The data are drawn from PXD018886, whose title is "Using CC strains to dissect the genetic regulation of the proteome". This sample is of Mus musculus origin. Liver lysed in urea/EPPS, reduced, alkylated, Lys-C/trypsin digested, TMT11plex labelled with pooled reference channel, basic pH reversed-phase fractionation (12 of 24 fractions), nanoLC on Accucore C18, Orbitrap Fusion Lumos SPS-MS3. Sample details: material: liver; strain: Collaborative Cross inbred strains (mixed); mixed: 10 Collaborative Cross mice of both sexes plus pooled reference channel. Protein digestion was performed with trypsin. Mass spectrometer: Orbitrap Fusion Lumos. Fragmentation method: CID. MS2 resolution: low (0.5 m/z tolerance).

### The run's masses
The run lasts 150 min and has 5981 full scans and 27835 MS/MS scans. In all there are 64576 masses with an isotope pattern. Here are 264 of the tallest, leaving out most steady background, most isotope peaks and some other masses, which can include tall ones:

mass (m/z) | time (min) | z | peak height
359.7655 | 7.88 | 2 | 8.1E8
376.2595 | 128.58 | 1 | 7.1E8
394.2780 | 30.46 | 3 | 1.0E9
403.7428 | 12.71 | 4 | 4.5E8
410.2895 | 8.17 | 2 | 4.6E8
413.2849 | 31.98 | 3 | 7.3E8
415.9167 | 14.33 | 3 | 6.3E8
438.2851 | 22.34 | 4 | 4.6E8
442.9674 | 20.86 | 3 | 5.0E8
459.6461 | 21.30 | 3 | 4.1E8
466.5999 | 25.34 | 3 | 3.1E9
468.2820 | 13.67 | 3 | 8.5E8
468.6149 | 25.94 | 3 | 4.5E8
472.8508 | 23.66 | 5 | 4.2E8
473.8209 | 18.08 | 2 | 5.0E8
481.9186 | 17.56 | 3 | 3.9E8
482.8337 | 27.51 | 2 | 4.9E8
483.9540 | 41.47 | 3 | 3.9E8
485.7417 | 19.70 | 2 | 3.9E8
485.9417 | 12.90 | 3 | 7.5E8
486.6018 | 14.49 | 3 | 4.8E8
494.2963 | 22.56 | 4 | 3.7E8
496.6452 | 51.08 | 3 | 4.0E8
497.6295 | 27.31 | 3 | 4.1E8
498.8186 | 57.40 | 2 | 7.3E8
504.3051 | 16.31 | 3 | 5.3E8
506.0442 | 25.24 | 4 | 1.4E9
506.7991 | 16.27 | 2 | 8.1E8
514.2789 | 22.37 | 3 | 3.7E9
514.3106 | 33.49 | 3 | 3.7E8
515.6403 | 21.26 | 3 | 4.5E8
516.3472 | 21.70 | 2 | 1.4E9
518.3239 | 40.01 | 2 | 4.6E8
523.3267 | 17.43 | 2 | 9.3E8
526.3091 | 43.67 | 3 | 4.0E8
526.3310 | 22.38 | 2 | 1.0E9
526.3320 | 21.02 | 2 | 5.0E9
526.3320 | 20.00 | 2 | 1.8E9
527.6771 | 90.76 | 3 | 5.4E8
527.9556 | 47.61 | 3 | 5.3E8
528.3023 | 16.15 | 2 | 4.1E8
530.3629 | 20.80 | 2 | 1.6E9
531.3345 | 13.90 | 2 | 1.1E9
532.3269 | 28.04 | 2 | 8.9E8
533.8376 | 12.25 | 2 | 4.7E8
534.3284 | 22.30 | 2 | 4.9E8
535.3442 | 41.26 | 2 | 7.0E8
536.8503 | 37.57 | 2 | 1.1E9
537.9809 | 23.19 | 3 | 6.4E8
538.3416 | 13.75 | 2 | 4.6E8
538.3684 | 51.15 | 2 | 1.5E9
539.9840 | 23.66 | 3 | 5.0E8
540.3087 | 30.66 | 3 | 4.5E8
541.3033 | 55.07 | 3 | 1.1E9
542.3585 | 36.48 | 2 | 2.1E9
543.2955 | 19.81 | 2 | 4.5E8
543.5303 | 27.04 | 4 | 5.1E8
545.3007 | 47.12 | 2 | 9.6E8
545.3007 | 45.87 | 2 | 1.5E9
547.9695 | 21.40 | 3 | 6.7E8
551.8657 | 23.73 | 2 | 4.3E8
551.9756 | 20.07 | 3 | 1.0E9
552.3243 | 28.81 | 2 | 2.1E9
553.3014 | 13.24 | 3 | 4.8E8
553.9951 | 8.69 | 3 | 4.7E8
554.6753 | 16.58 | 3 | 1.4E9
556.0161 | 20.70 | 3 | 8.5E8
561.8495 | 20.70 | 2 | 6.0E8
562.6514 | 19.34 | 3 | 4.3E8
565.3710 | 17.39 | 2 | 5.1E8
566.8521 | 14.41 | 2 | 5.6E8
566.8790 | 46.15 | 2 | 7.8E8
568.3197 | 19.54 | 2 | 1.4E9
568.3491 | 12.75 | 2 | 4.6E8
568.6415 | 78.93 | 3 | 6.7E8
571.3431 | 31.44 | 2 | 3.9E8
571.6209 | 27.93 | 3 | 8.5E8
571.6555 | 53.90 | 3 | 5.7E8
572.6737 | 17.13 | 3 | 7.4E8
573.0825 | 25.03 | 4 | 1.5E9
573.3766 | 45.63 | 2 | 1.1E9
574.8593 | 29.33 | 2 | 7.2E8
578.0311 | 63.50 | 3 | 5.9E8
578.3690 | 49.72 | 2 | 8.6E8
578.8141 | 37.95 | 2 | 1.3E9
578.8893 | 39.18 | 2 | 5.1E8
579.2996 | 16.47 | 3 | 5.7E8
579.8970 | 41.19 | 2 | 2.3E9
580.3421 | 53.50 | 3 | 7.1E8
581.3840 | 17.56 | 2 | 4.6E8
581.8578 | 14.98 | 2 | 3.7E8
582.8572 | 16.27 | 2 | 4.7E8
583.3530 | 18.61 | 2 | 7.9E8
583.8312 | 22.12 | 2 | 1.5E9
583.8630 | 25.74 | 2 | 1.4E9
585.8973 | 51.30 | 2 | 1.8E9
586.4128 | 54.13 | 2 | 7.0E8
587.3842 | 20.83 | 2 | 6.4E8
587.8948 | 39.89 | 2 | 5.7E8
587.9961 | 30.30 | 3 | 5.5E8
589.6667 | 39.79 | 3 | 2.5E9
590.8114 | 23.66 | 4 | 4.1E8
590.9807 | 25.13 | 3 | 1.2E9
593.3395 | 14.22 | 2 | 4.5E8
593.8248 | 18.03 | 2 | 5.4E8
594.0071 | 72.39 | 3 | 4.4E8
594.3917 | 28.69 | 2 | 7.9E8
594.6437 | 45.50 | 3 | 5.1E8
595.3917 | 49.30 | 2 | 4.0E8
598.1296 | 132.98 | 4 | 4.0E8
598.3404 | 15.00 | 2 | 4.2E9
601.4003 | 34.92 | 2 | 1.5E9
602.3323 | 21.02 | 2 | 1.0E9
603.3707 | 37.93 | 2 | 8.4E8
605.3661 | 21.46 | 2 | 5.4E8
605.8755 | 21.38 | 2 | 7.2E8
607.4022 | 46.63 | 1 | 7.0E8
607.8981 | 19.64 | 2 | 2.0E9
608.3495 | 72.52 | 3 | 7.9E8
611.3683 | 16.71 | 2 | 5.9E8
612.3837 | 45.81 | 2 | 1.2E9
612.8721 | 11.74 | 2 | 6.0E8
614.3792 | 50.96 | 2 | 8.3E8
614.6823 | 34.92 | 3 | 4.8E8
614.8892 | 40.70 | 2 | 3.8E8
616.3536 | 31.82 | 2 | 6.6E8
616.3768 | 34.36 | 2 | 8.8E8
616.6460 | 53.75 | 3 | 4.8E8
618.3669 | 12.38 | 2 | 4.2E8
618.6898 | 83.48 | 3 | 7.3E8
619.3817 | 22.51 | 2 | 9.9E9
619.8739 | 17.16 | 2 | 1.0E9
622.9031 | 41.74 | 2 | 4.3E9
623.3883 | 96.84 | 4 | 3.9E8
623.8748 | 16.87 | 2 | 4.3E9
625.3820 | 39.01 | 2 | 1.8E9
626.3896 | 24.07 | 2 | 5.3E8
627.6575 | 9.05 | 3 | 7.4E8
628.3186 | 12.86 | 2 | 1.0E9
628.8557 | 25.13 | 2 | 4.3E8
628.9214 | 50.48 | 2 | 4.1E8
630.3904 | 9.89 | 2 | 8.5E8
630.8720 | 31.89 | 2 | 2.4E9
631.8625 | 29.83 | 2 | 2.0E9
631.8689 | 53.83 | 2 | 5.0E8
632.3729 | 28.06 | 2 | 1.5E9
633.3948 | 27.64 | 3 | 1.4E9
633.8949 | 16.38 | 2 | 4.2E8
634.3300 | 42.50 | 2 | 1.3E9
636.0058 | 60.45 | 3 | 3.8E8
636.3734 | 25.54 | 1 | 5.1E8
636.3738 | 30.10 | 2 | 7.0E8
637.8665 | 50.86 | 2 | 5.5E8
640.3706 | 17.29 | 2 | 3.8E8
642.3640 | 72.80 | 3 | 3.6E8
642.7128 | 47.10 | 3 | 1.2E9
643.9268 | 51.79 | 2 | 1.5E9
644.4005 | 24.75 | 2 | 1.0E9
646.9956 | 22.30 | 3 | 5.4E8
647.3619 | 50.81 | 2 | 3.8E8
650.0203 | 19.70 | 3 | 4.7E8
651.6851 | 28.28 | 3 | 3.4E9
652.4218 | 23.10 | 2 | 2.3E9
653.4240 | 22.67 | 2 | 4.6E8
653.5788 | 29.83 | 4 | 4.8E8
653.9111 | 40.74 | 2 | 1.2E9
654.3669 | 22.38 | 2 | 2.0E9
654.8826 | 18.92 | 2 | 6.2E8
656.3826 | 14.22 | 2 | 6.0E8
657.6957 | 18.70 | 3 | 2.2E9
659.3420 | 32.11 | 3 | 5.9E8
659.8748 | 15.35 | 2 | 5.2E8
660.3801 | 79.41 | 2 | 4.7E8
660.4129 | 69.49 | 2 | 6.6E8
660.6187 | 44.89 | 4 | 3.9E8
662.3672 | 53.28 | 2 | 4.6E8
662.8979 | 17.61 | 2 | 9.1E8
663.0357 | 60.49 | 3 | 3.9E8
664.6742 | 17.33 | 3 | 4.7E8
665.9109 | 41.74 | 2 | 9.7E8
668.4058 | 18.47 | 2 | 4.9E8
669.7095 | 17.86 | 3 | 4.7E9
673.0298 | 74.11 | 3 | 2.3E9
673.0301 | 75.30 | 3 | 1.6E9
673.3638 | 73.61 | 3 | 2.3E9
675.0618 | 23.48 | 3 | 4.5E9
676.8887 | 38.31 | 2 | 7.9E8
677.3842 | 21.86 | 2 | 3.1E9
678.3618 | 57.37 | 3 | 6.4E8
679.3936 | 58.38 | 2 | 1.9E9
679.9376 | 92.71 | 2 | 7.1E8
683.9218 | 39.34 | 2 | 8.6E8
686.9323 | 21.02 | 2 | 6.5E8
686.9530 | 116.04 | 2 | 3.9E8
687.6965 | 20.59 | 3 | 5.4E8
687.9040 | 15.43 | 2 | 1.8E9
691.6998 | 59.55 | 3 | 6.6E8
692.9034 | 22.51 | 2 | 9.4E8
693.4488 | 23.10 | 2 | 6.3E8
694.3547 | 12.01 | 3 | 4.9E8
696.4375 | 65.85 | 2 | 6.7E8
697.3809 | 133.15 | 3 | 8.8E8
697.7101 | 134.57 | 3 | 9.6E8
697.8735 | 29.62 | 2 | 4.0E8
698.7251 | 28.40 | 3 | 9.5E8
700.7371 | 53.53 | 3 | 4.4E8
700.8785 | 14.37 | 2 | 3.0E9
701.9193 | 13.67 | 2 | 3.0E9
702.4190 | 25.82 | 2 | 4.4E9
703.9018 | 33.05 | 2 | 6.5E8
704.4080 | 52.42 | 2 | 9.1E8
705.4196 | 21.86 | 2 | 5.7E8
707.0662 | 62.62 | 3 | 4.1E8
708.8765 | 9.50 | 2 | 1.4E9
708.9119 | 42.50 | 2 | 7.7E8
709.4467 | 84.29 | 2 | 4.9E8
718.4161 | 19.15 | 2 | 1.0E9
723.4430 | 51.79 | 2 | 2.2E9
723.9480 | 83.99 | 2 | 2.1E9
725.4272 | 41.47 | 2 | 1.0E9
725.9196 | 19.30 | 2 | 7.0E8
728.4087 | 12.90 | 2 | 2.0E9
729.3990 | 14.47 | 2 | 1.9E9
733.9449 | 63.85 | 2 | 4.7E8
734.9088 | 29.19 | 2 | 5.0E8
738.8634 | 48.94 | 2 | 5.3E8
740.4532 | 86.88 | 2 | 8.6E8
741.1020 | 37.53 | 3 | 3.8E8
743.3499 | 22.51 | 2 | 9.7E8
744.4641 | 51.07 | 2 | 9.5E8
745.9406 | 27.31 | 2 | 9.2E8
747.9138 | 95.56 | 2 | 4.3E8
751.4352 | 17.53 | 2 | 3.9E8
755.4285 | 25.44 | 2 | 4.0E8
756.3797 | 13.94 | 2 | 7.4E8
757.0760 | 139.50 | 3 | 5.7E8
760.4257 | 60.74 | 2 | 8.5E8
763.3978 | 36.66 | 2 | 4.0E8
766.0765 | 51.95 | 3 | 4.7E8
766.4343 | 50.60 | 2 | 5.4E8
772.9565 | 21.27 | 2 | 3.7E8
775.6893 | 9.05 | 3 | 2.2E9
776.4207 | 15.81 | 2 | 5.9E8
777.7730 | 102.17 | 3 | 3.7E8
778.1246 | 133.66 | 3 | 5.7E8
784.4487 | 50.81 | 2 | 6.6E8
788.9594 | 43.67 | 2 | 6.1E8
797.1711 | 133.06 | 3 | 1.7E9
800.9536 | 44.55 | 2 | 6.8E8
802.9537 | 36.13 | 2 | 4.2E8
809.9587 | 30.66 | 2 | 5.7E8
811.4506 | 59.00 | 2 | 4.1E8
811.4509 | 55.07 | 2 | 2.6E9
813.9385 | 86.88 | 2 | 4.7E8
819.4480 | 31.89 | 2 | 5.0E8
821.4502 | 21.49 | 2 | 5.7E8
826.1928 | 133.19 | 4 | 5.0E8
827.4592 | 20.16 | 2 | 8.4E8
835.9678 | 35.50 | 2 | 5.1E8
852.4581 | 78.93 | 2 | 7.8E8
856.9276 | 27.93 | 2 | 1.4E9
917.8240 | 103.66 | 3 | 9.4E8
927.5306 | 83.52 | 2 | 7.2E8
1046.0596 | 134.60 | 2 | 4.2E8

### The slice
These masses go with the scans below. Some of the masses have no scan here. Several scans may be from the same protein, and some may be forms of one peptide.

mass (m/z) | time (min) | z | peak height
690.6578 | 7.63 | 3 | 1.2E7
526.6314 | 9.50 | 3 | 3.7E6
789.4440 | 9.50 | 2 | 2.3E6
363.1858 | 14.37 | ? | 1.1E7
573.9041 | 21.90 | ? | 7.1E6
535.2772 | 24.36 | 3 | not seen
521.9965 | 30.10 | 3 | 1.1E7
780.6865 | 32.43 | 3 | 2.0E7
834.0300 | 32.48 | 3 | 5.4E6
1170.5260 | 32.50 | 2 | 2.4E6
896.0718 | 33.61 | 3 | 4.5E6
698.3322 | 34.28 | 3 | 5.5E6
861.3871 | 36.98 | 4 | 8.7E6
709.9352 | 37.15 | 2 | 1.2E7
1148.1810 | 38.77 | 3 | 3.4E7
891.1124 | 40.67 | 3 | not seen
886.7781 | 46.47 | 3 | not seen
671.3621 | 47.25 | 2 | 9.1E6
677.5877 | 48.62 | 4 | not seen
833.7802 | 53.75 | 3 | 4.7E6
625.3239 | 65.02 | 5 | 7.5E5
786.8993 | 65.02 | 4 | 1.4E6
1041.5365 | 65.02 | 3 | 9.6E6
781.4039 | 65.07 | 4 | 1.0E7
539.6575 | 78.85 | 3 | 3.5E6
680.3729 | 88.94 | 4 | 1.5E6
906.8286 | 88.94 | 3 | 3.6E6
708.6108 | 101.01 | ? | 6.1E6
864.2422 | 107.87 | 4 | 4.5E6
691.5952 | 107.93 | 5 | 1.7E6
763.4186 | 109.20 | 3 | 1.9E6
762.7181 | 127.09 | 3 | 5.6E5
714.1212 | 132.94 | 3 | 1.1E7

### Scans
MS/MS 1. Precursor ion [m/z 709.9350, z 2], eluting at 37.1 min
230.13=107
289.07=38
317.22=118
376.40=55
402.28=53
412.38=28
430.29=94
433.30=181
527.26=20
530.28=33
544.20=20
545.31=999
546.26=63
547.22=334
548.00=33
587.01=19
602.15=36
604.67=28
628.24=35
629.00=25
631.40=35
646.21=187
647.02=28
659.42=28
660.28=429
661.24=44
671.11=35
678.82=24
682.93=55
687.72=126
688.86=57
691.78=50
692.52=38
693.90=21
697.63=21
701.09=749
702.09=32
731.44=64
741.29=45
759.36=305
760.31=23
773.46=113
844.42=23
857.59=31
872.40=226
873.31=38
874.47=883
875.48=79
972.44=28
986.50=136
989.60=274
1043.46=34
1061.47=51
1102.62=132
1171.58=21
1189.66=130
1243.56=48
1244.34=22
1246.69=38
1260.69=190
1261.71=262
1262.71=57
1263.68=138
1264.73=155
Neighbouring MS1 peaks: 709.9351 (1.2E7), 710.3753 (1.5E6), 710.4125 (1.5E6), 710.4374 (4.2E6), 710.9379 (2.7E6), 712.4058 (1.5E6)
Marked peaks: 376.40 -> y1 +K(+229.16) | 433.30 -> y2 +G | 547.22 -> y3 +N | 660.28 -> y4 +I | 773.46 -> y5 +I | 874.47 -> y6 +T | 989.60 -> y7 +D | 1102.62 -> y8 +I | 317.22 -> b1 +(+229.16)-S | 430.29 -> b2 +I | 545.31 -> b3 +D | 646.21 -> b4 +T | 759.36 -> b5 +I | 872.40 -> b6 +I | 986.50 -> b7 +N | 1043.46 -> b8 +G | 530.28 -> y3-NH3 | 857.59 -> y6-NH3 | 972.44 -> y7-NH3 | 412.38 -> b2-H2O | 527.26 -> b3-H2O | 628.24 -> b4-H2O | 741.29 -> b5-H2O | 289.07 -> a1 | 402.28 -> a2 | 731.44 -> a5 | 701.09 -> precursor-H2O^2+ | 546.26 -> b3 M+1 | 647.02 -> b4 M+1 | 661.24 -> y4 M+1 | 760.31 -> b5 M+1 | 873.31 -> b6 M+1 | 875.48 -> y6 M+1
Sequences that fit:
- (+229.16)-SIDTIINGK(+229.16) (confident)

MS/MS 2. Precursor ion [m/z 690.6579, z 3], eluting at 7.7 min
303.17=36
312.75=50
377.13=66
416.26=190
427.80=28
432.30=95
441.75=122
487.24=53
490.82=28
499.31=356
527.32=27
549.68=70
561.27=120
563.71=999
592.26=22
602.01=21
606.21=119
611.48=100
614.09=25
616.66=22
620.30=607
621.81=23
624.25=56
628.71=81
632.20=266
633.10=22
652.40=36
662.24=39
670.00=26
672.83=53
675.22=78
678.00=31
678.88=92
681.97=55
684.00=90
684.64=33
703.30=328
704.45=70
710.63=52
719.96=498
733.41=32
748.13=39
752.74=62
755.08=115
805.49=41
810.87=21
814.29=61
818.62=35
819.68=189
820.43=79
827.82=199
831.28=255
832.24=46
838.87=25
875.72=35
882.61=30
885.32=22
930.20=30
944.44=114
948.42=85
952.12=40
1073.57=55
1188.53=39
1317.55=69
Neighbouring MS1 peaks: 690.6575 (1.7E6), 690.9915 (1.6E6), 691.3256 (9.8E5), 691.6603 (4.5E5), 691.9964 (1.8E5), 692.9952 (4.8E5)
Marked peaks: 303.17 -> y2 +QR | 432.30 -> y3 +E | 561.27 -> y4 +E | 632.20 -> y5 +A | 703.30 -> y6 +A | 831.28 -> y7 +Q | 944.44 -> y8 +L | 1073.57 -> y9 +E | 1188.53 -> y10 +D | 1317.55 -> y11 +E | 827.82 -> y14^2+ +AHE | 885.32 -> y15^2+ +D | 416.26 -> b2 +(+229.16)-AD | 487.24 -> b3 +A | 624.25 -> b4 +H | 312.75 -> b4^2+ | 441.75 -> b6^2+ +EE | 499.31 -> b7^2+ +D | 563.71 -> b8^2+ +E | 620.30 -> b9^2+ +L | 719.96 -> b11^2+ +QA | 755.08 -> b12^2+ +A | 948.42 -> b15^2+ +EEQ | 814.29 -> y7-NH3 | 606.21 -> b4-H2O | 611.48 -> b9-H2O^2+ | 819.68 -> b13^2+ or y14-NH3^2+ | 633.10 -> y5 M+1 | 704.45 -> y6 M+1 | 832.24 -> y7 M+1
Sequences that fit:
- (+229.16)-ADAHEEDELQAAEEQR (confident)

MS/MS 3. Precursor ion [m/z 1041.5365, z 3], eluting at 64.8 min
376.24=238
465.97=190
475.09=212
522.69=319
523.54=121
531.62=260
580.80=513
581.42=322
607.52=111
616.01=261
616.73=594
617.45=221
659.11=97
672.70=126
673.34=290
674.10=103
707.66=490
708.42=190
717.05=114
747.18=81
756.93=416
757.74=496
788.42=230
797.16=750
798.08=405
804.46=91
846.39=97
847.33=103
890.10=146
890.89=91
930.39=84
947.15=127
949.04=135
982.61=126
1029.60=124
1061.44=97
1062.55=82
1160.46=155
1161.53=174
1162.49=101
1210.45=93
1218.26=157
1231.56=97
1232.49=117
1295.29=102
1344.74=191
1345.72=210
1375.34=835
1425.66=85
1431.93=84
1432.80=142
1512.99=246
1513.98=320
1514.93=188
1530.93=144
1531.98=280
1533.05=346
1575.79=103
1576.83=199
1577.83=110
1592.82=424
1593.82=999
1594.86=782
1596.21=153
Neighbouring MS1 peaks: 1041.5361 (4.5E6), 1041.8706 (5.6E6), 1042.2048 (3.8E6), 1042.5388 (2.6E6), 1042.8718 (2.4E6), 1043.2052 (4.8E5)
Marked peaks: 376.24 -> y1 +K(+229.16) | 804.46 -> y5 | 1592.82 -> y12 | 797.16 -> y12^2+ | 846.39 -> y13^2+ +V | 890.10 -> y14^2+ +S | 1061.44 -> b8 | 580.80 -> b9^2+ +V | 1231.56 -> b10 +A | 1344.74 -> b11 +L | 1431.93 -> b12 +S | 1530.93 -> b13 +V | 1029.60 -> b18^2+ | 930.39 -> b7-H2O | 707.66 -> b12-H2O^2+ | 756.93 -> b13-H2O^2+ | 475.09 -> y2 or b7^2+ | 1160.46 -> b9 or b20^2+ | 1062.55 -> b8 M+1
Sequences that fit:
- (+229.16)-VSTTENSLVALSVPAEDDTC(+57.02)NSQVK(+229.16) (fairly confident)

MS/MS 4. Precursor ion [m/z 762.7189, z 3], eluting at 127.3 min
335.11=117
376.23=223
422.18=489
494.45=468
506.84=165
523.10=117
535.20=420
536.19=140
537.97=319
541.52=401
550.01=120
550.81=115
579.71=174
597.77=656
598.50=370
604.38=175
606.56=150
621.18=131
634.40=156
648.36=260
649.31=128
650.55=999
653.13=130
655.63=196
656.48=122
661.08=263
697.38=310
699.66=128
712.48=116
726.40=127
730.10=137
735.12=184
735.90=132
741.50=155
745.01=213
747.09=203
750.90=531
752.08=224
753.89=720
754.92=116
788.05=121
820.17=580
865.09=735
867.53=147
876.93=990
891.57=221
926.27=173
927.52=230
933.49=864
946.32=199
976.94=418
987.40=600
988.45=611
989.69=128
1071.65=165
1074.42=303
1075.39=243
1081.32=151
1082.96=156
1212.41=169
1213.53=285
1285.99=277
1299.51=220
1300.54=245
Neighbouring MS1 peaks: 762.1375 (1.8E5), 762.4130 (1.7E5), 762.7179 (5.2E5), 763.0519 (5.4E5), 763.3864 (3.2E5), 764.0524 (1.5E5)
Marked peaks: 335.11 -> y2 +C(+57.02)R | 422.18 -> y3 +S | 535.20 -> y4 +L | 648.36 -> y5 +I | 987.40 -> y8 +PEI | 494.45 -> y8^2+ | 1074.42 -> y9 +S | 537.97 -> y9^2+ | 621.18 -> b3 +(+229.16)-MLM(+15.99) | 865.09 -> b5 +ED | 1212.41 -> b8 +FSL | 606.56 -> b8^2+ | 1299.51 -> b9 +S | 650.55 -> b9^2+ | 820.17 -> b12^2+ +PEI | 876.93 -> b13^2+ +I | 976.94 -> b15^2+ +LS | 1081.32 -> b7-H2O | 597.77 -> b8-H2O^2+ | 867.53 -> b13-H2O^2+ | 536.19 -> y4 M+1 | 649.31 -> y5 M+1 | 1075.39 -> y9 M+1
Sequences that fit:
- (+229.16)-MLM(+15.99)EDFSLSPEIILSC(+57.02)R (tentative)
- (+229.16)-M(+15.99)LMEDFSLSPEIILSC(+57.02)R (tentative)
These differ only in where the modification sits.

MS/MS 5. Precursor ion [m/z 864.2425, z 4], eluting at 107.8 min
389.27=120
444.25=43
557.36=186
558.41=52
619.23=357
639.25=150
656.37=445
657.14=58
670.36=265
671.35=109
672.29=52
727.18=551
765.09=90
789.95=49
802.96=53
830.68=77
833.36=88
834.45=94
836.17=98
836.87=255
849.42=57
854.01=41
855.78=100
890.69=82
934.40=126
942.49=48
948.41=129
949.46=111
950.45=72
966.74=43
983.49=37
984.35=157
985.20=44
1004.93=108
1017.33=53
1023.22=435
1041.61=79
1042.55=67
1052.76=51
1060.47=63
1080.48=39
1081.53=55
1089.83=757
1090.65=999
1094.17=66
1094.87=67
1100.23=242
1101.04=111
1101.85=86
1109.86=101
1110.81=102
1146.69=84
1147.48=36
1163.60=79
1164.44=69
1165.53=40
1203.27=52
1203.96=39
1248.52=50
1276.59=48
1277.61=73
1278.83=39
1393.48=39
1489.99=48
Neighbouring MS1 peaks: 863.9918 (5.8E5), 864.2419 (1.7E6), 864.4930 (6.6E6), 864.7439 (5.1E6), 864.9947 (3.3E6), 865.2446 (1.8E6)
Marked peaks: 389.27 -> y3 +LTR | 619.23 -> y8^2+ | 890.69 -> y11^2+ +AK(+229.16)D | 934.40 -> y12^2+ +S | 983.49 -> y13^2+ +V | 656.37 -> y13^3+ | 727.18 -> y15^3+ +PD | 1203.27 -> y17^2+ +NL | 836.17 -> y18^3+ +T | 444.25 -> b2 +(+229.16)-TI | 557.36 -> b3 +I | 670.36 -> b4 +L | 833.36 -> b5 +Y | 948.41 -> b6 +D | 1163.60 -> b8 +TN | 1276.59 -> b9 +L | 1109.86 -> b16^2+ | 984.35 -> b20^3+ | 942.49 -> y6-H2O | 1089.83 -> y15^2+ or y7 | 558.41 -> b3 M+1 | 671.35 -> b4 M+1 | 1164.44 -> b8 M+1
Sequences that fit:
- (+229.16)-TIILYDTNLPDVSAK(+229.16)DFEK(+229.16)VDLTR (confident)

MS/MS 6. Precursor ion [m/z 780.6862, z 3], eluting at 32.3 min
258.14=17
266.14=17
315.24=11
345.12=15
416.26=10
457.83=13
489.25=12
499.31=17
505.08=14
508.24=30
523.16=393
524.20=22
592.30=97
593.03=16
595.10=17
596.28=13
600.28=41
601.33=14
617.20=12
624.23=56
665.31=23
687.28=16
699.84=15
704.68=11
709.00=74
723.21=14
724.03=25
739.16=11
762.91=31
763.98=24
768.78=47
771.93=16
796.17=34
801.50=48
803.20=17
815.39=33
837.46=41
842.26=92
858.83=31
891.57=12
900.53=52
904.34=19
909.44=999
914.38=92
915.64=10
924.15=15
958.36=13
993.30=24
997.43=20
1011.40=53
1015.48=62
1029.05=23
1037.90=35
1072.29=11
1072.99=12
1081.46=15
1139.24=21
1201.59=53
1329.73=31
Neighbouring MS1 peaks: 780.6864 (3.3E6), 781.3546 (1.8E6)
Marked peaks: 523.16 -> y4 | 624.23 -> y5 +T | 796.17 -> y7 +GD | 1011.40 -> y9 +SQ | 1139.24 -> y10 +Q | 600.28 -> b4 | 815.39 -> b6 +SQ | 914.38 -> b7 +V | 1015.48 -> b8 +T | 508.24 -> b8^2+ | 1201.59 -> b9 +W | 1329.73 -> b10 +Q | 665.31 -> b10^2+ | 709.00 -> b11^2+ +S | 801.50 -> b13^2+ +QG | 858.83 -> b14^2+ +D | 909.44 -> b15^2+ +T | 1037.90 -> b17^2+ +PC(+57.02) | 993.30 -> y9-H2O | 592.30 -> b9-H2O^2+ | 900.53 -> b15-H2O^2+ | 1029.05 -> b17-H2O^2+ | 524.20 -> y4 M+1 | 601.33 -> b4 M+1
Sequences that fit:
- (+229.16)-GVDVSQVTWQSQGDTPC(+57.02)SC(+57.02) (confident)

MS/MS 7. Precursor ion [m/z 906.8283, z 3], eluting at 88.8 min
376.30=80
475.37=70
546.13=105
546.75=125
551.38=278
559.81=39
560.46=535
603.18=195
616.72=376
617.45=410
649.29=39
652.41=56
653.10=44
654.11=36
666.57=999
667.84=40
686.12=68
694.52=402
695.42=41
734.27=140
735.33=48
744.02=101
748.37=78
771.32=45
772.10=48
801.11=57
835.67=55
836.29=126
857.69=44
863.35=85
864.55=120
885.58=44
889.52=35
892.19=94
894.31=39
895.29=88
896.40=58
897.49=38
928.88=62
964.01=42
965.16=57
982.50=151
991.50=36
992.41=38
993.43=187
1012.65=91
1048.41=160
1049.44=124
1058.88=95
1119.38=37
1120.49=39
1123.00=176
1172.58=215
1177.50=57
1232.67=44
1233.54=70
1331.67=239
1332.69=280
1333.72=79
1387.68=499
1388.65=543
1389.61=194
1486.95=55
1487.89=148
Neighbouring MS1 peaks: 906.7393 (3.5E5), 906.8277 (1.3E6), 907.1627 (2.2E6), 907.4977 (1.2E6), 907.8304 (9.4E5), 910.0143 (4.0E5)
Marked peaks: 376.30 -> y1 +K(+229.16) | 475.37 -> y2 +V | 603.18 -> y3 +Q | 734.27 -> y4 +M | 863.35 -> y5 +E | 991.50 -> y6 +Q | 1048.41 -> y7 +G | 1177.50 -> y8 +E | 1387.68 -> y10 +PL | 694.52 -> y10^2+ | 744.02 -> y11^2+ +V | 649.29 -> b3 +(+229.16)-YQQ | 748.37 -> b4 +V | 895.29 -> b5 +F | 982.50 -> b6 +S | 1119.38 -> b7 +H | 560.46 -> b7^2+ | 1232.67 -> b8 +I | 616.72 -> b8^2+ | 1331.67 -> b9 +V | 666.57 -> b9^2+ | 771.32 -> b11^2+ +PL | 836.29 -> b12^2+ +E | 864.55 -> b13^2+ +G | 993.43 -> b15^2+ +QE | 1058.88 -> b16^2+ +M | 1123.00 -> b17^2+ +Q | 1172.58 -> b18^2+ +V | 735.33 -> y4 M+1 | 896.40 -> b5 M+1 | 1049.44 -> y7 M+1 | 1388.65 -> y10 M+1
Sequences that fit:
- (+229.16)-YQQVFSHIVPLEGQEMQVK(+229.16) (confident)

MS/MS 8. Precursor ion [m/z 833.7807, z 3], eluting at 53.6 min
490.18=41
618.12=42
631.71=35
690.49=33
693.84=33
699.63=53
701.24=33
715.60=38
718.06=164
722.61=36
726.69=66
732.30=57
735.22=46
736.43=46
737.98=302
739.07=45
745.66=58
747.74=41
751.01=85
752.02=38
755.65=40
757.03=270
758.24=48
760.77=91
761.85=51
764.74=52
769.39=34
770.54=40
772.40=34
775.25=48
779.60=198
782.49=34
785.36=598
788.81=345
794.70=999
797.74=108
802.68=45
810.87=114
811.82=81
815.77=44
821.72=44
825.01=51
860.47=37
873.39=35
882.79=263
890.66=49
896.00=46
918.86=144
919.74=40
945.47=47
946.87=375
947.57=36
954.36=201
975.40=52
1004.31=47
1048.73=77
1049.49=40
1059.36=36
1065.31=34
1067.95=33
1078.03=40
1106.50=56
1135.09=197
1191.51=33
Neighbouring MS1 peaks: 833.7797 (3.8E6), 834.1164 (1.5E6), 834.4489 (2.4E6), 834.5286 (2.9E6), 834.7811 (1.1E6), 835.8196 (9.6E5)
Marked peaks: 890.66 -> y12^2+ | 918.86 -> y13^2+ +G | 954.36 -> y14^2+ +A | 718.06 -> b9^2+ | 797.74 -> b10^2+ +C(+57.02) | 882.79 -> b12^2+ +GL | 946.87 -> b13^2+ +Q | 737.98 -> b16^3+ +GFD | 1135.09 -> b17^2+ +G | 757.03 -> b17^3+ | 794.70 -> b18^3+ +I | 788.81 -> b10-H2O^2+ or b18-H2O^3+
Sequences that fit:
- FGC(+57.02)QVAGK(+229.16)K(+229.16)C(+57.02)GLQGFDGIV (confident)

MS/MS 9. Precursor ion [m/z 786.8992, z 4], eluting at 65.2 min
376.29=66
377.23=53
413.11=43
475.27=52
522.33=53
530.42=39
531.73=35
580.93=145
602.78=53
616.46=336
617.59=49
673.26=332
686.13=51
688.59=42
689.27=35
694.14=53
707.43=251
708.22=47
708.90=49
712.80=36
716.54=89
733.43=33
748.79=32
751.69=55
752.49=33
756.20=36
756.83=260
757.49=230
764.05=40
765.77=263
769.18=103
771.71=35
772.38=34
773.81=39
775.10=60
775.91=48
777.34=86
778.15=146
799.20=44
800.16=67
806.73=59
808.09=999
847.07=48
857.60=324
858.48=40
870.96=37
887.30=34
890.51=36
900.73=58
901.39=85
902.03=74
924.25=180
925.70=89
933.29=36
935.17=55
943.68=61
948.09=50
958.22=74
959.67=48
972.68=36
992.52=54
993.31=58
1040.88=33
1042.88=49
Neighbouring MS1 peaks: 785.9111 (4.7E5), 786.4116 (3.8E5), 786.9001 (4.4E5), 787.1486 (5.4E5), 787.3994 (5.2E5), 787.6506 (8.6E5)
Marked peaks: nothing assigned
Sequences that fit: no reliable match

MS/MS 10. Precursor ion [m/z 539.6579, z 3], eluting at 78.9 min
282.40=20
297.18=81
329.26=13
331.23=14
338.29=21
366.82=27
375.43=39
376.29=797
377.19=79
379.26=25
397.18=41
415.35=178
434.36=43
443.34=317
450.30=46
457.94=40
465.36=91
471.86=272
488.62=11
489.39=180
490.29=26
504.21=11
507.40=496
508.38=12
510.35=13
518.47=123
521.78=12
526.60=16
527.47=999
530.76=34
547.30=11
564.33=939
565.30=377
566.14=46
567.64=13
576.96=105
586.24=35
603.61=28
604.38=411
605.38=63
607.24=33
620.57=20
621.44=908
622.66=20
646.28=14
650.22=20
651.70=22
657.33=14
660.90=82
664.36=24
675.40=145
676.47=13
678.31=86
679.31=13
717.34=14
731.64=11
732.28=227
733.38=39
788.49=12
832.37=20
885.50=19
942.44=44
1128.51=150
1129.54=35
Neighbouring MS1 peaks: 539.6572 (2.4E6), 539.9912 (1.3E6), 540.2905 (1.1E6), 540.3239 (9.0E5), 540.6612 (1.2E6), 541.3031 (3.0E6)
Marked peaks: 376.29 -> y1 +K(+229.16) | 489.39 -> y2 +L | 675.40 -> y3 +W | 338.29 -> y3^2+ | 732.28 -> y4 +G | 366.82 -> y4^2+ | 415.35 -> y5^2+ +P | 885.50 -> b6 | 942.44 -> b7 +G | 471.86 -> b7^2+ | 1128.51 -> b8 +W | 621.44 -> b9^2+ +L | 434.36 -> b6-H2O^2+ | 443.34 -> b6^2+ or a2 | 377.19 -> y1 M+1 | 490.29 -> y2 M+1 | 676.47 -> y3 M+1 | 733.38 -> y4 M+1 | 1129.54 -> b8 M+1
Sequences that fit:
- (+229.16)-QLGYPPGWLK(+229.16) (fairly confident)

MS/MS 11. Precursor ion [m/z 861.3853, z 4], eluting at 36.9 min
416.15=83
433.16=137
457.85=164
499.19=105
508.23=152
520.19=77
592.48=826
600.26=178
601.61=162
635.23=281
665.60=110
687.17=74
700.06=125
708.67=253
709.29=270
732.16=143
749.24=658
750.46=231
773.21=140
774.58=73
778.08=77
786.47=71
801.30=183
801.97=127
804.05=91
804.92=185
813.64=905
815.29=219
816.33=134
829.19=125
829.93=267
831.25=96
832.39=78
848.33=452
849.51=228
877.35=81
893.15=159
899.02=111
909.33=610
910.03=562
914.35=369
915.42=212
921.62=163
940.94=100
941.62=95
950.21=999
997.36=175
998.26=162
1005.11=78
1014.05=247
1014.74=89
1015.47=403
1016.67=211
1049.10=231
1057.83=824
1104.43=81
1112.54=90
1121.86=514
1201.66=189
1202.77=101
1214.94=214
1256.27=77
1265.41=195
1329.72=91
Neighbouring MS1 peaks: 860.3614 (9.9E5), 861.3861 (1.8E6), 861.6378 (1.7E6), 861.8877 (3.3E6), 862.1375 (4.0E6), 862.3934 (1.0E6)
Relative to scan 6, the neutral mass is about 1102.48 Da heavier. Shared peaks include scan 6's b4, b6, b7, b8, b9, b10 and b15^2+.
Marked peaks: 433.16 -> y4 | 520.19 -> y5 +S | 635.23 -> y6 +N(+0.98) | 749.24 -> y7 +N | 848.33 -> y8 +V | 813.64 -> y14^2+ | 921.62 -> y16^2+ +DT | 950.21 -> y17^2+ +G | 1014.05 -> y18^2+ +Q | 1057.83 -> y19^2+ +S | 1121.86 -> y20^2+ +Q | 1214.94 -> y21^2+ +W | 1265.41 -> y22^2+ +T | 600.26 -> b4 | 687.17 -> b5 +S | 815.29 -> b6 +Q | 914.35 -> b7 +V | 1015.47 -> b8 +T | 1201.66 -> b9 +W | 1329.72 -> b10 +Q | 909.33 -> b15^2+ | 416.15 -> y4-NH3 | 732.16 -> y7-NH3 | 831.25 -> y8-NH3 | 1104.43 -> y10-NH3 | 1005.11 -> y18-H2O^2+ | 816.33 -> b6 M+1 | 849.51 -> y8 M+1 | 915.42 -> b7 M+1 | 1202.77 -> b9 M+1
Sequences that fit:
- (+229.16)-GVDVSQVTWQSQGDTPC(+57.02)SC(+57.02)C(+57.02)IVNN(+0.98)SNGSR (leaning)
- (+229.16)-GVDVSQVTWQSQGDTPC(+57.02)SC(+57.02)C(+57.02)IVNNSN(+0.98)GSR (doubtful)
- (+229.16)-GVDVSQVTWQSQGDTPC(+57.02)SC(+57.02)C(+57.02)IVN(+0.98)NSNGSR (doubtful)
These differ only in where the modification sits.

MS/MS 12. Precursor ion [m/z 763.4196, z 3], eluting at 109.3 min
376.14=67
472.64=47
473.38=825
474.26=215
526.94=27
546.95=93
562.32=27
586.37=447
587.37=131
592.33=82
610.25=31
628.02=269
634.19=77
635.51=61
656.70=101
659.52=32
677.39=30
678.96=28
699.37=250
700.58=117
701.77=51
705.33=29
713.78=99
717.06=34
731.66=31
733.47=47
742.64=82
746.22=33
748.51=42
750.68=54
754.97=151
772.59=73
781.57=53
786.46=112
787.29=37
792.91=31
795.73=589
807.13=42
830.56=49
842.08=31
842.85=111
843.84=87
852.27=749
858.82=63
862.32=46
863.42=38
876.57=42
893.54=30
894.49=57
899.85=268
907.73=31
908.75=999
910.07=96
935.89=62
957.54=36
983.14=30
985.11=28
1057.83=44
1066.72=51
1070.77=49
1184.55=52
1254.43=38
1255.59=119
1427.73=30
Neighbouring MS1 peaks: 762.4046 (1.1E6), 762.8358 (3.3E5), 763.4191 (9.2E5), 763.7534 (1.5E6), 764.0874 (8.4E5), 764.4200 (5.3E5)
Marked peaks: 376.14 -> y1 +K(+229.16) | 473.38 -> y2 +P | 586.37 -> y3 +L | 699.37 -> y4 +L | 862.32 -> y5 +Y | 634.19 -> b3 +(+229.16)-YIQ | 592.33 -> b7^2+ | 1254.43 -> b8 +A | 628.02 -> b8^2+ | 713.78 -> b10^2+ +N(+0.98)G | 795.73 -> b11^2+ +Y | 852.27 -> b12^2+ +L | 908.75 -> b13^2+ +L | 746.22 -> b4-NH3 | 786.46 -> b11-H2O^2+ | 842.85 -> b12-H2O^2+ | 899.85 -> b13-H2O^2+ or b13-NH3^2+ | 474.26 -> y2 M+1 | 587.37 -> y3 M+1
Sequences that fit:
- (+229.16)-YIQEFC(+57.02)LAN(+0.98)GYLLPK(+229.16) (leaning)

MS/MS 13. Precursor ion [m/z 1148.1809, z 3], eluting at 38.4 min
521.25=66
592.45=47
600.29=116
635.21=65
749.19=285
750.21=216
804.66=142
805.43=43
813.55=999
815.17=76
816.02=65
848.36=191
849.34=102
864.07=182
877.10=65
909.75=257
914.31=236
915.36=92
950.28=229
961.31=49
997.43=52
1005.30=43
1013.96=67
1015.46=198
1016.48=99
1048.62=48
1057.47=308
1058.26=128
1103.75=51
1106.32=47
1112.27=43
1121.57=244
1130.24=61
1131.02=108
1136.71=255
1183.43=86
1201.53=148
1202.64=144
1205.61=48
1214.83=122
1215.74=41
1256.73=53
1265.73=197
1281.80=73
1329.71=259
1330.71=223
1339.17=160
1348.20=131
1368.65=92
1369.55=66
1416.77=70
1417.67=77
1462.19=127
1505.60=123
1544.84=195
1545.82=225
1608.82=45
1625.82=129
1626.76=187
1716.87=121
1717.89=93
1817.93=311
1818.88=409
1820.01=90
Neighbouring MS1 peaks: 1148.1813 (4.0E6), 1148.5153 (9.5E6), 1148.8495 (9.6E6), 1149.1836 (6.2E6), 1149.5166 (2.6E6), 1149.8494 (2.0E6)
Relative to scan 6, this peptide measures about 1102.48 Da heavier. Shared peaks include that scan's b4, b7, b8, b9, b10 and b15^2+.
Marked peaks: 521.25 -> y5 | 635.21 -> y6 +N | 749.19 -> y7 +N | 848.36 -> y8 +V | 961.31 -> y9 +I | 1368.65 -> y12 +SC(+57.02)C(+57.02) | 813.55 -> y14^2+ +PC(+57.02) | 864.07 -> y15^2+ +T | 950.28 -> y17^2+ +GD | 1013.96 -> y18^2+ +Q | 1057.47 -> y19^2+ +S | 1214.83 -> y21^2+ +WQ | 600.29 -> b4 | 914.31 -> b7 +SQV | 1015.46 -> b8 +T | 1201.53 -> b9 +W | 1329.71 -> b10 +Q | 1416.77 -> b11 +S | 1544.84 -> b12 +Q | 1716.87 -> b14 +GD | 1817.93 -> b15 +T | 909.75 -> b15^2+ | 1505.60 -> b25^2+ | 1048.62 -> y19-H2O^2+ | 1205.61 -> y21-H2O^2+ | 997.43 -> b8-H2O | 1121.57 -> y10 or y20^2+ | 1625.82 -> y14 or b28-H2O^2+ | 849.34 -> y8 M+1 | 915.36 -> b7 M+1 | 1016.48 -> b8 M+1 | 1330.71 -> b10 M+1 | 1369.55 -> y12 M+1 | 1417.67 -> b11 M+1 | 1545.82 -> b12 M+1 | 1717.89 -> b14 M+1 | 1818.88 -> b15 M+1
Sequences that fit:
- (+229.16)-GVDVSQVTWQSQGDTPC(+57.02)SC(+57.02)C(+57.02)IVNNSN(+0.98)GSR (leaning)
- (+229.16)-GVDVSQVTWQSQGDTPC(+57.02)SC(+57.02)C(+57.02)IVNN(+0.98)SNGSR (doubtful)
These differ only in where the modification sits.

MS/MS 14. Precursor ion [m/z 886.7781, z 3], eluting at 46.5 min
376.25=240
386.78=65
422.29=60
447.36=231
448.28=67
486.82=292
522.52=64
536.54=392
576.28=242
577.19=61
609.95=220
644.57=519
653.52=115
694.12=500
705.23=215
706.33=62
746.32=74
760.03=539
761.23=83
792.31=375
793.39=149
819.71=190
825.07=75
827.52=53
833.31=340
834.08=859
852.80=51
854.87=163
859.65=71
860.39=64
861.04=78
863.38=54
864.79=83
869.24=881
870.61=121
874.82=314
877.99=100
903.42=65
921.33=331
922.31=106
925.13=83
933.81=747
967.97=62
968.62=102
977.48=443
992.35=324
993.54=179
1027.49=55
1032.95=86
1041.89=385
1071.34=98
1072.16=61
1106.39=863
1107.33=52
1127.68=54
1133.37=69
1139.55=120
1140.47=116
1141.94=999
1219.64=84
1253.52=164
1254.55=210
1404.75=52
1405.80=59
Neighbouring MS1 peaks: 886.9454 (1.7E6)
Marked peaks: 376.25 -> y1 +K(+229.16) | 447.36 -> y2 +A | 576.28 -> y3 +E | 705.23 -> y4 +E | 792.31 -> y5 +S | 921.33 -> y6 +E | 992.35 -> y7 +A | 1139.55 -> y8 +F | 1254.55 -> y9 +N(+0.98) | 386.78 -> b4^2+ | 422.29 -> b5^2+ +A | 486.82 -> b6^2+ +E | 1071.34 -> b7 +V | 536.54 -> b7^2+ | 609.95 -> b8^2+ +F | 653.52 -> b9^2+ +S | 1404.75 -> b10 +V | 760.03 -> b11^2+ +N(+0.98) | 834.08 -> b12^2+ +F | 869.24 -> b13^2+ +A | 933.81 -> b14^2+ +E | 977.48 -> b15^2+ +S | 1041.89 -> b16^2+ +E | 1106.39 -> b17^2+ +E | 1141.94 -> b18^2+ +A | 903.42 -> y6-H2O | 860.39 -> b13-H2O^2+ | 925.13 -> b14-H2O^2+ | 968.62 -> b15-H2O^2+ | 1032.95 -> b16-H2O^2+ | 448.28 -> y2 M+1 | 577.19 -> y3 M+1 | 706.33 -> y4 M+1 | 793.39 -> y5 M+1 | 922.31 -> y6 M+1 | 993.54 -> y7 M+1 | 1072.16 -> b7 M+1
Sequences that fit:
- (+229.16)-NHYQAEVFSVN(+0.98)FAESEEAK(+229.16) (fairly confident)

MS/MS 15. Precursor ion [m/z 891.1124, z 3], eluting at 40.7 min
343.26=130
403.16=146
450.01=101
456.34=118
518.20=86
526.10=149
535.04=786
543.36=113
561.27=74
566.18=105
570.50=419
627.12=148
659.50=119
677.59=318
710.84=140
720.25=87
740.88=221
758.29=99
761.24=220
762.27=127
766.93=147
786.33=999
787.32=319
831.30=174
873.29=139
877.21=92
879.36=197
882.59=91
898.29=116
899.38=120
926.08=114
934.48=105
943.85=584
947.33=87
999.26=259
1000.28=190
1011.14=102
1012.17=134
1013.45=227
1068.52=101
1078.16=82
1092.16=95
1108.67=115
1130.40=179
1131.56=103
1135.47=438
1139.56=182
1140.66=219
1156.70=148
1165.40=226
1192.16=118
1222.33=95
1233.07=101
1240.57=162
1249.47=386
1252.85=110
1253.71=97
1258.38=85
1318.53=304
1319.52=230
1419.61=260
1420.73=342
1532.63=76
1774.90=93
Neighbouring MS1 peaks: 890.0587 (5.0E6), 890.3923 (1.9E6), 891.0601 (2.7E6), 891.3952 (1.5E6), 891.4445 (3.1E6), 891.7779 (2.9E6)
Marked peaks: 403.16 -> y3 +LDR | 518.20 -> y4 +D | 761.24 -> y6 +NE | 898.29 -> y7 +H | 1130.40 -> y9 +MT | 1318.53 -> y11 +ST | 1419.61 -> y12 +T | 1532.63 -> y13 +L | 766.93 -> y13^2+ | 831.30 -> y15^2+ +GA | 943.85 -> y17^2+ +PQ | 1108.67 -> y21^2+ | 1165.40 -> y22^2+ +I | 343.26 -> b1 +(+229.16)-I | 456.34 -> b2 +I | 543.36 -> b3 +S | 786.33 -> b6 +GGE | 1068.52 -> b9 +PQG | 1139.56 -> b10 +A | 570.50 -> b10^2+ | 627.12 -> b11^2+ +L | 677.59 -> b12^2+ +T | 1013.45 -> b18^2+ | 1135.47 -> b20^2+ +ED | 1249.47 -> b22^2+ +LD | 934.48 -> y17-H2O^2+ | 561.27 -> b10-H2O^2+ | 535.04 -> b9^2+ or y14^3+ | 1240.57 -> b22-NH3^2+ or b22-H2O^2+ | 762.27 -> y6 M+1 | 787.32 -> b6 M+1 | 1131.56 -> y9 M+1 | 1319.52 -> y11 M+1
Sequences that fit:
- (+229.16)-IISGGEPQGALTSTMTHNEDLDR (confident)

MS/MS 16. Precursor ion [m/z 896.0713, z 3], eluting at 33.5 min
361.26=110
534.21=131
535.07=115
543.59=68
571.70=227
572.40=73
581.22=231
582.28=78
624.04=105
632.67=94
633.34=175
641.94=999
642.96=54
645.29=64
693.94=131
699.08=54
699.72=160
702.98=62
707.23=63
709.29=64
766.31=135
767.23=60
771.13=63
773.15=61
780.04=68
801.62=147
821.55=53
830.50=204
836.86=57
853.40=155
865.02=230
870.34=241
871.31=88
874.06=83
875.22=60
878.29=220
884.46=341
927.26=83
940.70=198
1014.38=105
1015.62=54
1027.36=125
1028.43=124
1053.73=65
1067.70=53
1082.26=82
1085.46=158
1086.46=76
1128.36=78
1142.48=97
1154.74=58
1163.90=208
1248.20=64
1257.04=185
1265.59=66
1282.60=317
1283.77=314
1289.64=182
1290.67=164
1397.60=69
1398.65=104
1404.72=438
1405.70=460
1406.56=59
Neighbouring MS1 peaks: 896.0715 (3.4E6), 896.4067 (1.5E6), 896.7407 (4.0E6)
Marked peaks: 361.26 -> y2 +WR | 581.22 -> y4 +GY | 709.29 -> y5 +Q | 766.31 -> y6 +G | 853.40 -> y7 +S | 1027.36 -> y9 +SS | 1128.36 -> y10 +T | 1282.60 -> y12 +PG | 641.94 -> y12^2+ | 1397.60 -> y13 +D | 699.72 -> y13^2+ | 773.15 -> y14^2+ +F | 801.62 -> y15^2+ +G | 836.86 -> y16^2+ +A | 707.23 -> b4 | 870.34 -> b5 +Y | 927.26 -> b6 +G | 1014.38 -> b7 +S | 1085.46 -> b8 +A | 1142.48 -> b9 +G | 1289.64 -> b10 +F | 1404.72 -> b11 +D | 702.98 -> b11^2+ | 780.04 -> b13^2+ +PG | 830.50 -> b14^2+ +T | 874.06 -> b15^2+ +S | 1053.73 -> b19^2+ | 1082.26 -> b20^2+ +G | 1163.90 -> b21^2+ +Y | 1257.04 -> b22^2+ +W | 1265.59 -> y12-NH3 | 693.94 -> b11-H2O^2+ | 821.55 -> b14-H2O^2+ | 865.02 -> b15-H2O^2+ | 1154.74 -> b21-H2O^2+ | 582.28 -> y4 M+1 | 767.23 -> y6 M+1 | 871.31 -> b5 M+1 | 1086.46 -> b8 M+1 | 1283.77 -> y12 M+1 | 1290.67 -> b10 M+1 | 1405.70 -> b11 M+1
Sequences that fit:
- (+229.16)-QYDAYGSAGFDPGTSSSGQGYWR (confident)

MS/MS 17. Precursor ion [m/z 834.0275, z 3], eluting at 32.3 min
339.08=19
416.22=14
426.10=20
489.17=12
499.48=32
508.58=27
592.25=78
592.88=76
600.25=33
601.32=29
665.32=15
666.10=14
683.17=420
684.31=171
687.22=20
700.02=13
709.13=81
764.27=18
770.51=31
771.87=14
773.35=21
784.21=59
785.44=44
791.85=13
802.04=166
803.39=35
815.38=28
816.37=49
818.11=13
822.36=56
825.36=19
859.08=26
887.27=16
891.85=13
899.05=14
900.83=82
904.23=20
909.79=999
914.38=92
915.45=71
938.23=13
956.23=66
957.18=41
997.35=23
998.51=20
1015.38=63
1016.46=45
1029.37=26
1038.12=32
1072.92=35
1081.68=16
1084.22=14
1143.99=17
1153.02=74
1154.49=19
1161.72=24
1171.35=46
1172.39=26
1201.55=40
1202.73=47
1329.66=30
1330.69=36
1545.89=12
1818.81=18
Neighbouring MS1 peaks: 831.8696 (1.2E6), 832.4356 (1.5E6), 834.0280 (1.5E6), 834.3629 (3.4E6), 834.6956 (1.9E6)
Relative to scan 6, this peptide measures about 160.02 Da heavier. Shared peaks include that scan's b7, b8, b9, b10, b11^2+, b14^2+, b15^2+ and b17^2+. Moved by the same mass: that scan's y4 to 683.17 (y5 here), y5 to 784.21 (y6 here), y7 to 956.23 (y8 here), y9 to 1171.35 (y10 here).
Marked peaks: 426.10 -> y3 +SC(+57.02)C(+57.02) | 683.17 -> y5 +PC(+57.02) | 784.21 -> y6 +T | 956.23 -> y8 +GD | 1171.35 -> y10 +SQ | 600.25 -> b4 | 687.22 -> b5 +S | 815.38 -> b6 +Q | 914.38 -> b7 +V | 1015.38 -> b8 +T | 1201.55 -> b9 +W | 1329.66 -> b10 +Q | 709.13 -> b11^2+ +S | 773.35 -> b12^2+ +Q | 859.08 -> b14^2+ +GD | 909.79 -> b15^2+ +T | 1038.12 -> b17^2+ +PC(+57.02) | 1161.72 -> b19^2+ +SC(+57.02) | 900.83 -> b15-H2O^2+ or b15-NH3^2+ | 684.31 -> y5 M+1 | 957.18 -> y8 M+1 | 1016.46 -> b8 M+1 | 1172.39 -> y10 M+1
Sequences that fit:
- (+229.16)-GVDVSQVTWQSQGDTPC(+57.02)SC(+57.02)C(+57.02) (confident)

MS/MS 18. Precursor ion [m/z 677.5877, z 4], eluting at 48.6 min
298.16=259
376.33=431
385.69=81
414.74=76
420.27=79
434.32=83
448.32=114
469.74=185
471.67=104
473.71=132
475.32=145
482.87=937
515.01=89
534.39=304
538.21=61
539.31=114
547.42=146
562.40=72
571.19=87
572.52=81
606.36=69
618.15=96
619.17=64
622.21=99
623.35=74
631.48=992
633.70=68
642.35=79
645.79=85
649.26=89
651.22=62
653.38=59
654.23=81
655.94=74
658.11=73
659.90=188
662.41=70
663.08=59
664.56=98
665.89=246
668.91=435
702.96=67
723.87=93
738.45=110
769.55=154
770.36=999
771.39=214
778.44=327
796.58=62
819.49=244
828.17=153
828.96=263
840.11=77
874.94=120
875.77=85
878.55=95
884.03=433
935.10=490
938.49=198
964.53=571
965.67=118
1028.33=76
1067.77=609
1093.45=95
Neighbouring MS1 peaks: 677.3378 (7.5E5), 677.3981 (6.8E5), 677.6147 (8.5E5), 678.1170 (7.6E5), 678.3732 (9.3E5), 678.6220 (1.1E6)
Marked peaks: 376.33 -> y1 +K(+229.16) | 539.31 -> y2 +Y | 653.38 -> y3 +N | 420.27 -> y4^2+ +W | 796.58 -> y10^2+ | 840.11 -> y11^2+ +S | 1028.33 -> b7
Sequences that fit:
- (+229.16)-EPENEISSDC(+57.02)NHLLWNYK(+229.16) via the M+1 peak (leaning)

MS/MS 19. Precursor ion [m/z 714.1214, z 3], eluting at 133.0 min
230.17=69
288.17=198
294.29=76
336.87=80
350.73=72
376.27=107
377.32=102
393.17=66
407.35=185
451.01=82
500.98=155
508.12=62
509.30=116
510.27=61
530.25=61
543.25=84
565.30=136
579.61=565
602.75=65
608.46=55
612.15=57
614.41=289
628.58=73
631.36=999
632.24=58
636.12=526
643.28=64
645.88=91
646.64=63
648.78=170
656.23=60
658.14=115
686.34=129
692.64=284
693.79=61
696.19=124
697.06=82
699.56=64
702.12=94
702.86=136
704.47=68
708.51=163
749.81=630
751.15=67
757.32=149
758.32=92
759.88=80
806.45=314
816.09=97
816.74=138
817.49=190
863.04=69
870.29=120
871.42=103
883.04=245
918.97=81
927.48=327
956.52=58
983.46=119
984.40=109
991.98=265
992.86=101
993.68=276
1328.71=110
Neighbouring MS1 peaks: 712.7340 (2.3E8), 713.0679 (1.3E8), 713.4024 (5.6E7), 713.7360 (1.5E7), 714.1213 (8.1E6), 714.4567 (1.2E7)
Marked peaks: 288.17 -> y2 +LR | 530.25 -> y4 +IE | 643.28 -> y5 +L | 757.32 -> y6 +N | 870.29 -> y7 +L | 294.29 -> b1^2+ +(+229.16)-K(+229.16) | 350.73 -> b2^2+ +I | 407.35 -> b3^2+ +I | 451.01 -> b4^2+ +S | 579.61 -> b6^2+ +QE | 636.12 -> b7^2+ +I | 692.64 -> b8^2+ +L | 749.81 -> b9^2+ +N | 806.45 -> b10^2+ +L | 927.48 -> b12^2+ +IE | 983.46 -> y8 or b13^2+ | 758.32 -> y6 M+1
Sequences that fit:
- (+229.16)-K(+229.16)IISQEILNLIELR (confident)

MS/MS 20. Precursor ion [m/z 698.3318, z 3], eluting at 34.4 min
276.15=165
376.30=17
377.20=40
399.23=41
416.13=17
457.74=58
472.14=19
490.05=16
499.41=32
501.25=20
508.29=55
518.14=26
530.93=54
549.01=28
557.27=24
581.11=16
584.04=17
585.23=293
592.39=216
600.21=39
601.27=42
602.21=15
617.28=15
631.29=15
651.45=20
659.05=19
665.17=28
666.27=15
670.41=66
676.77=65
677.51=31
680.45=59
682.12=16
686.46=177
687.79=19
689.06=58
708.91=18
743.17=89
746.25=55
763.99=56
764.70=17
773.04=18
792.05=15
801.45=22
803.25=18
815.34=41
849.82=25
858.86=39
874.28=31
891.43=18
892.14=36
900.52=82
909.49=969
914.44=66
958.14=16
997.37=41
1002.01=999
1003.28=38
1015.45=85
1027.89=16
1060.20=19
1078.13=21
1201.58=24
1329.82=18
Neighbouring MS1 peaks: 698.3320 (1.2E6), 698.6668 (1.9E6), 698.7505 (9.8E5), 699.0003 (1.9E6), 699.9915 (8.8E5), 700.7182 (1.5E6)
Compared with scan 6, this peptide measures about 247.06 Da lighter. Recurring here: scan 6's b7, b8, b8^2+, b9, b10^2+, b13^2+, b14^2+ and b15^2+. Shifted by that mass: that scan's y4 to 276.15 (y2 here), y5 to 377.20 (y3 here), y7 to 549.01 (y5 here), y10 to 892.14 (y8 here).
Marked peaks: 276.15 -> y2 +PC(+57.02) | 377.20 -> y3 +T | 549.01 -> y5 +GD | 892.14 -> y8 +QSQ | 501.25 -> b3 +(+229.16)-GVD | 600.21 -> b4 +V | 815.34 -> b6 +SQ | 914.44 -> b7 +V | 1015.45 -> b8 +T | 508.29 -> b8^2+ | 1201.58 -> b9 +W | 601.27 -> b9^2+ | 665.17 -> b10^2+ +Q | 801.45 -> b13^2+ +SQG | 858.86 -> b14^2+ +D | 909.49 -> b15^2+ +T | 746.25 -> y7-H2O | 874.28 -> y8-H2O | 997.37 -> b8-H2O | 499.41 -> b8-H2O^2+ | 592.39 -> b9-H2O^2+ | 849.82 -> b14-H2O^2+ | 900.52 -> b15-H2O^2+
Sequences that fit:
- (+229.16)-GVDVSQVTWQSQGDTPC(+57.02) (fairly confident)

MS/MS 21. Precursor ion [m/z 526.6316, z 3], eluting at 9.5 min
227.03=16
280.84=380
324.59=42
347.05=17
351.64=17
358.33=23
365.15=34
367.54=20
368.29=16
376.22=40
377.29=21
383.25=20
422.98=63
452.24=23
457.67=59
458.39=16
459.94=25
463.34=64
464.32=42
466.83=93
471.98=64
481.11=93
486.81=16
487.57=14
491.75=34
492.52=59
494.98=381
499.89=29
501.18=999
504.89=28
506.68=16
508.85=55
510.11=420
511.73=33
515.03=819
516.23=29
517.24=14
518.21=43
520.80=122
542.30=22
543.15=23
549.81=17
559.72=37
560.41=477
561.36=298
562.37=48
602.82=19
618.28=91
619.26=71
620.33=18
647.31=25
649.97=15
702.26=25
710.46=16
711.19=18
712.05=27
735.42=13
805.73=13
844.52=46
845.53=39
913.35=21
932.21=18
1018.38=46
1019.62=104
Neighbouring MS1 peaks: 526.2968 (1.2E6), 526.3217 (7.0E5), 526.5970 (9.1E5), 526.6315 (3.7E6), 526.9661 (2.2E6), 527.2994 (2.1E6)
Marked peaks: 376.22 -> y1 +K(+229.16) | 463.34 -> y2 +S | 560.41 -> y3 +P | 280.84 -> y3^2+ | 481.11 -> y7^2+ | 618.28 -> b4 | 844.52 -> b6 +PE | 510.11 -> b8^2+ +SS | 542.30 -> y3-H2O | 520.80 -> precursor-H2O^3+
Sequences that fit:
- (+229.16)-TSSLPESSPSK(+229.16) (confident)

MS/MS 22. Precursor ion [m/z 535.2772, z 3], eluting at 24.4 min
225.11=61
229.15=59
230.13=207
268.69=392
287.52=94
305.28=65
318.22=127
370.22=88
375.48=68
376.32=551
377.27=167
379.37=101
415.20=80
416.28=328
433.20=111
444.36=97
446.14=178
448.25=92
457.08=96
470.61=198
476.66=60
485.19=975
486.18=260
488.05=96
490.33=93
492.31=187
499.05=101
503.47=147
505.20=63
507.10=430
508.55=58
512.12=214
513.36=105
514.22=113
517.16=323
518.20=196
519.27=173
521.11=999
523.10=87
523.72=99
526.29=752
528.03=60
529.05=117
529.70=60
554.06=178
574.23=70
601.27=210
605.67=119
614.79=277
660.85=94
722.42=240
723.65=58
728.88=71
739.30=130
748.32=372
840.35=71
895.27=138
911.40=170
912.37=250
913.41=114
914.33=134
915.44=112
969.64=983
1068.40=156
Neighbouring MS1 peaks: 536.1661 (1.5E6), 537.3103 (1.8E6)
Marked peaks: 376.32 -> y1 +K(+229.16) | 268.69 -> y2^2+ +C(+57.02) | 318.22 -> y3^2+ +V | 433.20 -> y5^2+ +DD | 416.28 -> b1 +(+229.16)-W | 739.30 -> b4 +PPE | 370.22 -> b4^2+ | 969.64 -> b6 +DD | 1068.40 -> b7 +V | 614.79 -> b8^2+ +C(+57.02) | 485.19 -> b6^2+ or a2 | 377.27 -> y1 M+1
Sequences that fit:
- (+229.16)-WPPEDDVC(+57.02)K(+229.16) (confident)

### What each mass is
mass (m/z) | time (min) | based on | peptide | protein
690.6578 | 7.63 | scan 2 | (+229.16)-ADAHEEDELQAAEEQR | a variant or close relative of Ccdc93
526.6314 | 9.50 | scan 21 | (+229.16)-TSSLPESSPSK(+229.16) | Lima1
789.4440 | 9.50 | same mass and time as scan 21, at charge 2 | (+229.16)-TSSLPESSPSK(+229.16) | Lima1
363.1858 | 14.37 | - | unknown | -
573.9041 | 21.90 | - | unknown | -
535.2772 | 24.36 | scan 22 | (+229.16)-WPPEDDVC(+57.02)K(+229.16) | Lima1
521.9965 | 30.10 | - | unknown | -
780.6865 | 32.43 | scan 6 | (+229.16)-GVDVSQVTWQSQGDTPC(+57.02)SC(+57.02) | Khk
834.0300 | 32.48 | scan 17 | (+229.16)-GVDVSQVTWQSQGDTPC(+57.02)SC(+57.02)C(+57.02) | Khk
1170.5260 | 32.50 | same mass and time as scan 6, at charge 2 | (+229.16)-GVDVSQVTWQSQGDTPC(+57.02)SC(+57.02) | Khk
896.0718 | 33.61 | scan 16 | (+229.16)-QYDAYGSAGFDPGTSSSGQGYWR | Dnaja3
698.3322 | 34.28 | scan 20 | (+229.16)-GVDVSQVTWQSQGDTPC(+57.02) | Khk
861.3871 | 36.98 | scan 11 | (+229.16)-GVDVSQVTWQSQGDTPC(+57.02)SC(+57.02)C(+57.02)IVNN(+0.98)SNGSR (site uncertain) | Khk
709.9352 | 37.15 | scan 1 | (+229.16)-SIDTIINGK(+229.16) | Gclc
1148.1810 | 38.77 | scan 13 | (+229.16)-GVDVSQVTWQSQGDTPC(+57.02)SC(+57.02)C(+57.02)IVNNSN(+0.98)GSR (site uncertain) | Khk
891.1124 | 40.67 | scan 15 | (+229.16)-IISGGEPQGALTSTMTHNEDLDR | Ccdc93
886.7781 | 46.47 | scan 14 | (+229.16)-NHYQAEVFSVN(+0.98)FAESEEAK(+229.16) | Serpina1b (or a close relative)
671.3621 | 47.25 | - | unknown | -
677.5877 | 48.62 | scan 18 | (+229.16)-EPENEISSDC(+57.02)NHLLWNYK(+229.16) via the M+1 peak (uncertain) | Glg1, if the peptide is right
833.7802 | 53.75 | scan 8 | FGC(+57.02)QVAGK(+229.16)K(+229.16)C(+57.02)GLQGFDGIV | Khk
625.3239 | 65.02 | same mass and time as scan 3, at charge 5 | (+229.16)-VSTTENSLVALSVPAEDDTC(+57.02)NSQVK(+229.16) | Lima1
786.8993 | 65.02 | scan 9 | unknown | -
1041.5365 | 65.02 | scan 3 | (+229.16)-VSTTENSLVALSVPAEDDTC(+57.02)NSQVK(+229.16) | Lima1
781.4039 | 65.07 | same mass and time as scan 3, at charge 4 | (+229.16)-VSTTENSLVALSVPAEDDTC(+57.02)NSQVK(+229.16) | Lima1
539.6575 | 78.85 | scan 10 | (+229.16)-QLGYPPGWLK(+229.16) | Zcchc8
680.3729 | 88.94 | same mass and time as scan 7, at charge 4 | (+229.16)-YQQVFSHIVPLEGQEMQVK(+229.16) | Zcchc8
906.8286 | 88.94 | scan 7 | (+229.16)-YQQVFSHIVPLEGQEMQVK(+229.16) | Zcchc8
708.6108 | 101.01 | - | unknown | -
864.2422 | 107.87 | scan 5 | (+229.16)-TIILYDTNLPDVSAK(+229.16)DFEK(+229.16)VDLTR | Khk
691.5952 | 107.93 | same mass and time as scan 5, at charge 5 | (+229.16)-TIILYDTNLPDVSAK(+229.16)DFEK(+229.16)VDLTR | Khk
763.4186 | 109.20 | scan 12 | (+229.16)-YIQEFC(+57.02)LAN(+0.98)GYLLPK(+229.16) (uncertain) | Iigp1, if the peptide is right
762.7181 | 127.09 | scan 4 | (+229.16)-MLM(+15.99)EDFSLSPEIILSC(+57.02)R (site uncertain) | Glg1
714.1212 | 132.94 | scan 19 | (+229.16)-K(+229.16)IISQEILNLIELR | Iigp1

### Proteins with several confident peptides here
- Scans 2 and 15: 2 peptides of Coiled-coil domain-containing protein 93 (Ccdc93, Q7TQK5) or of its close relatives.
- Scans 3, 21 and 22: 3 peptides of LIM domain and actin-binding protein 1 (Lima1, Q9ERG0). These scans cover residues 323-347, 365-375 and 554-562 of its 753 residues.
- Scans 5, 6, 8, 11, 13, 17 and 20: 6 peptides of Ketohexokinase (Khk, P97328). These scans cover residues 80-132 and 280-298 of its 298 residues.
- Scans 7 and 10: 2 peptides of Zinc finger CCHC domain-containing protein 8 (Zcchc8, Q9CYA6). These scans cover residues 206-224 and 318-327 of its 709 residues.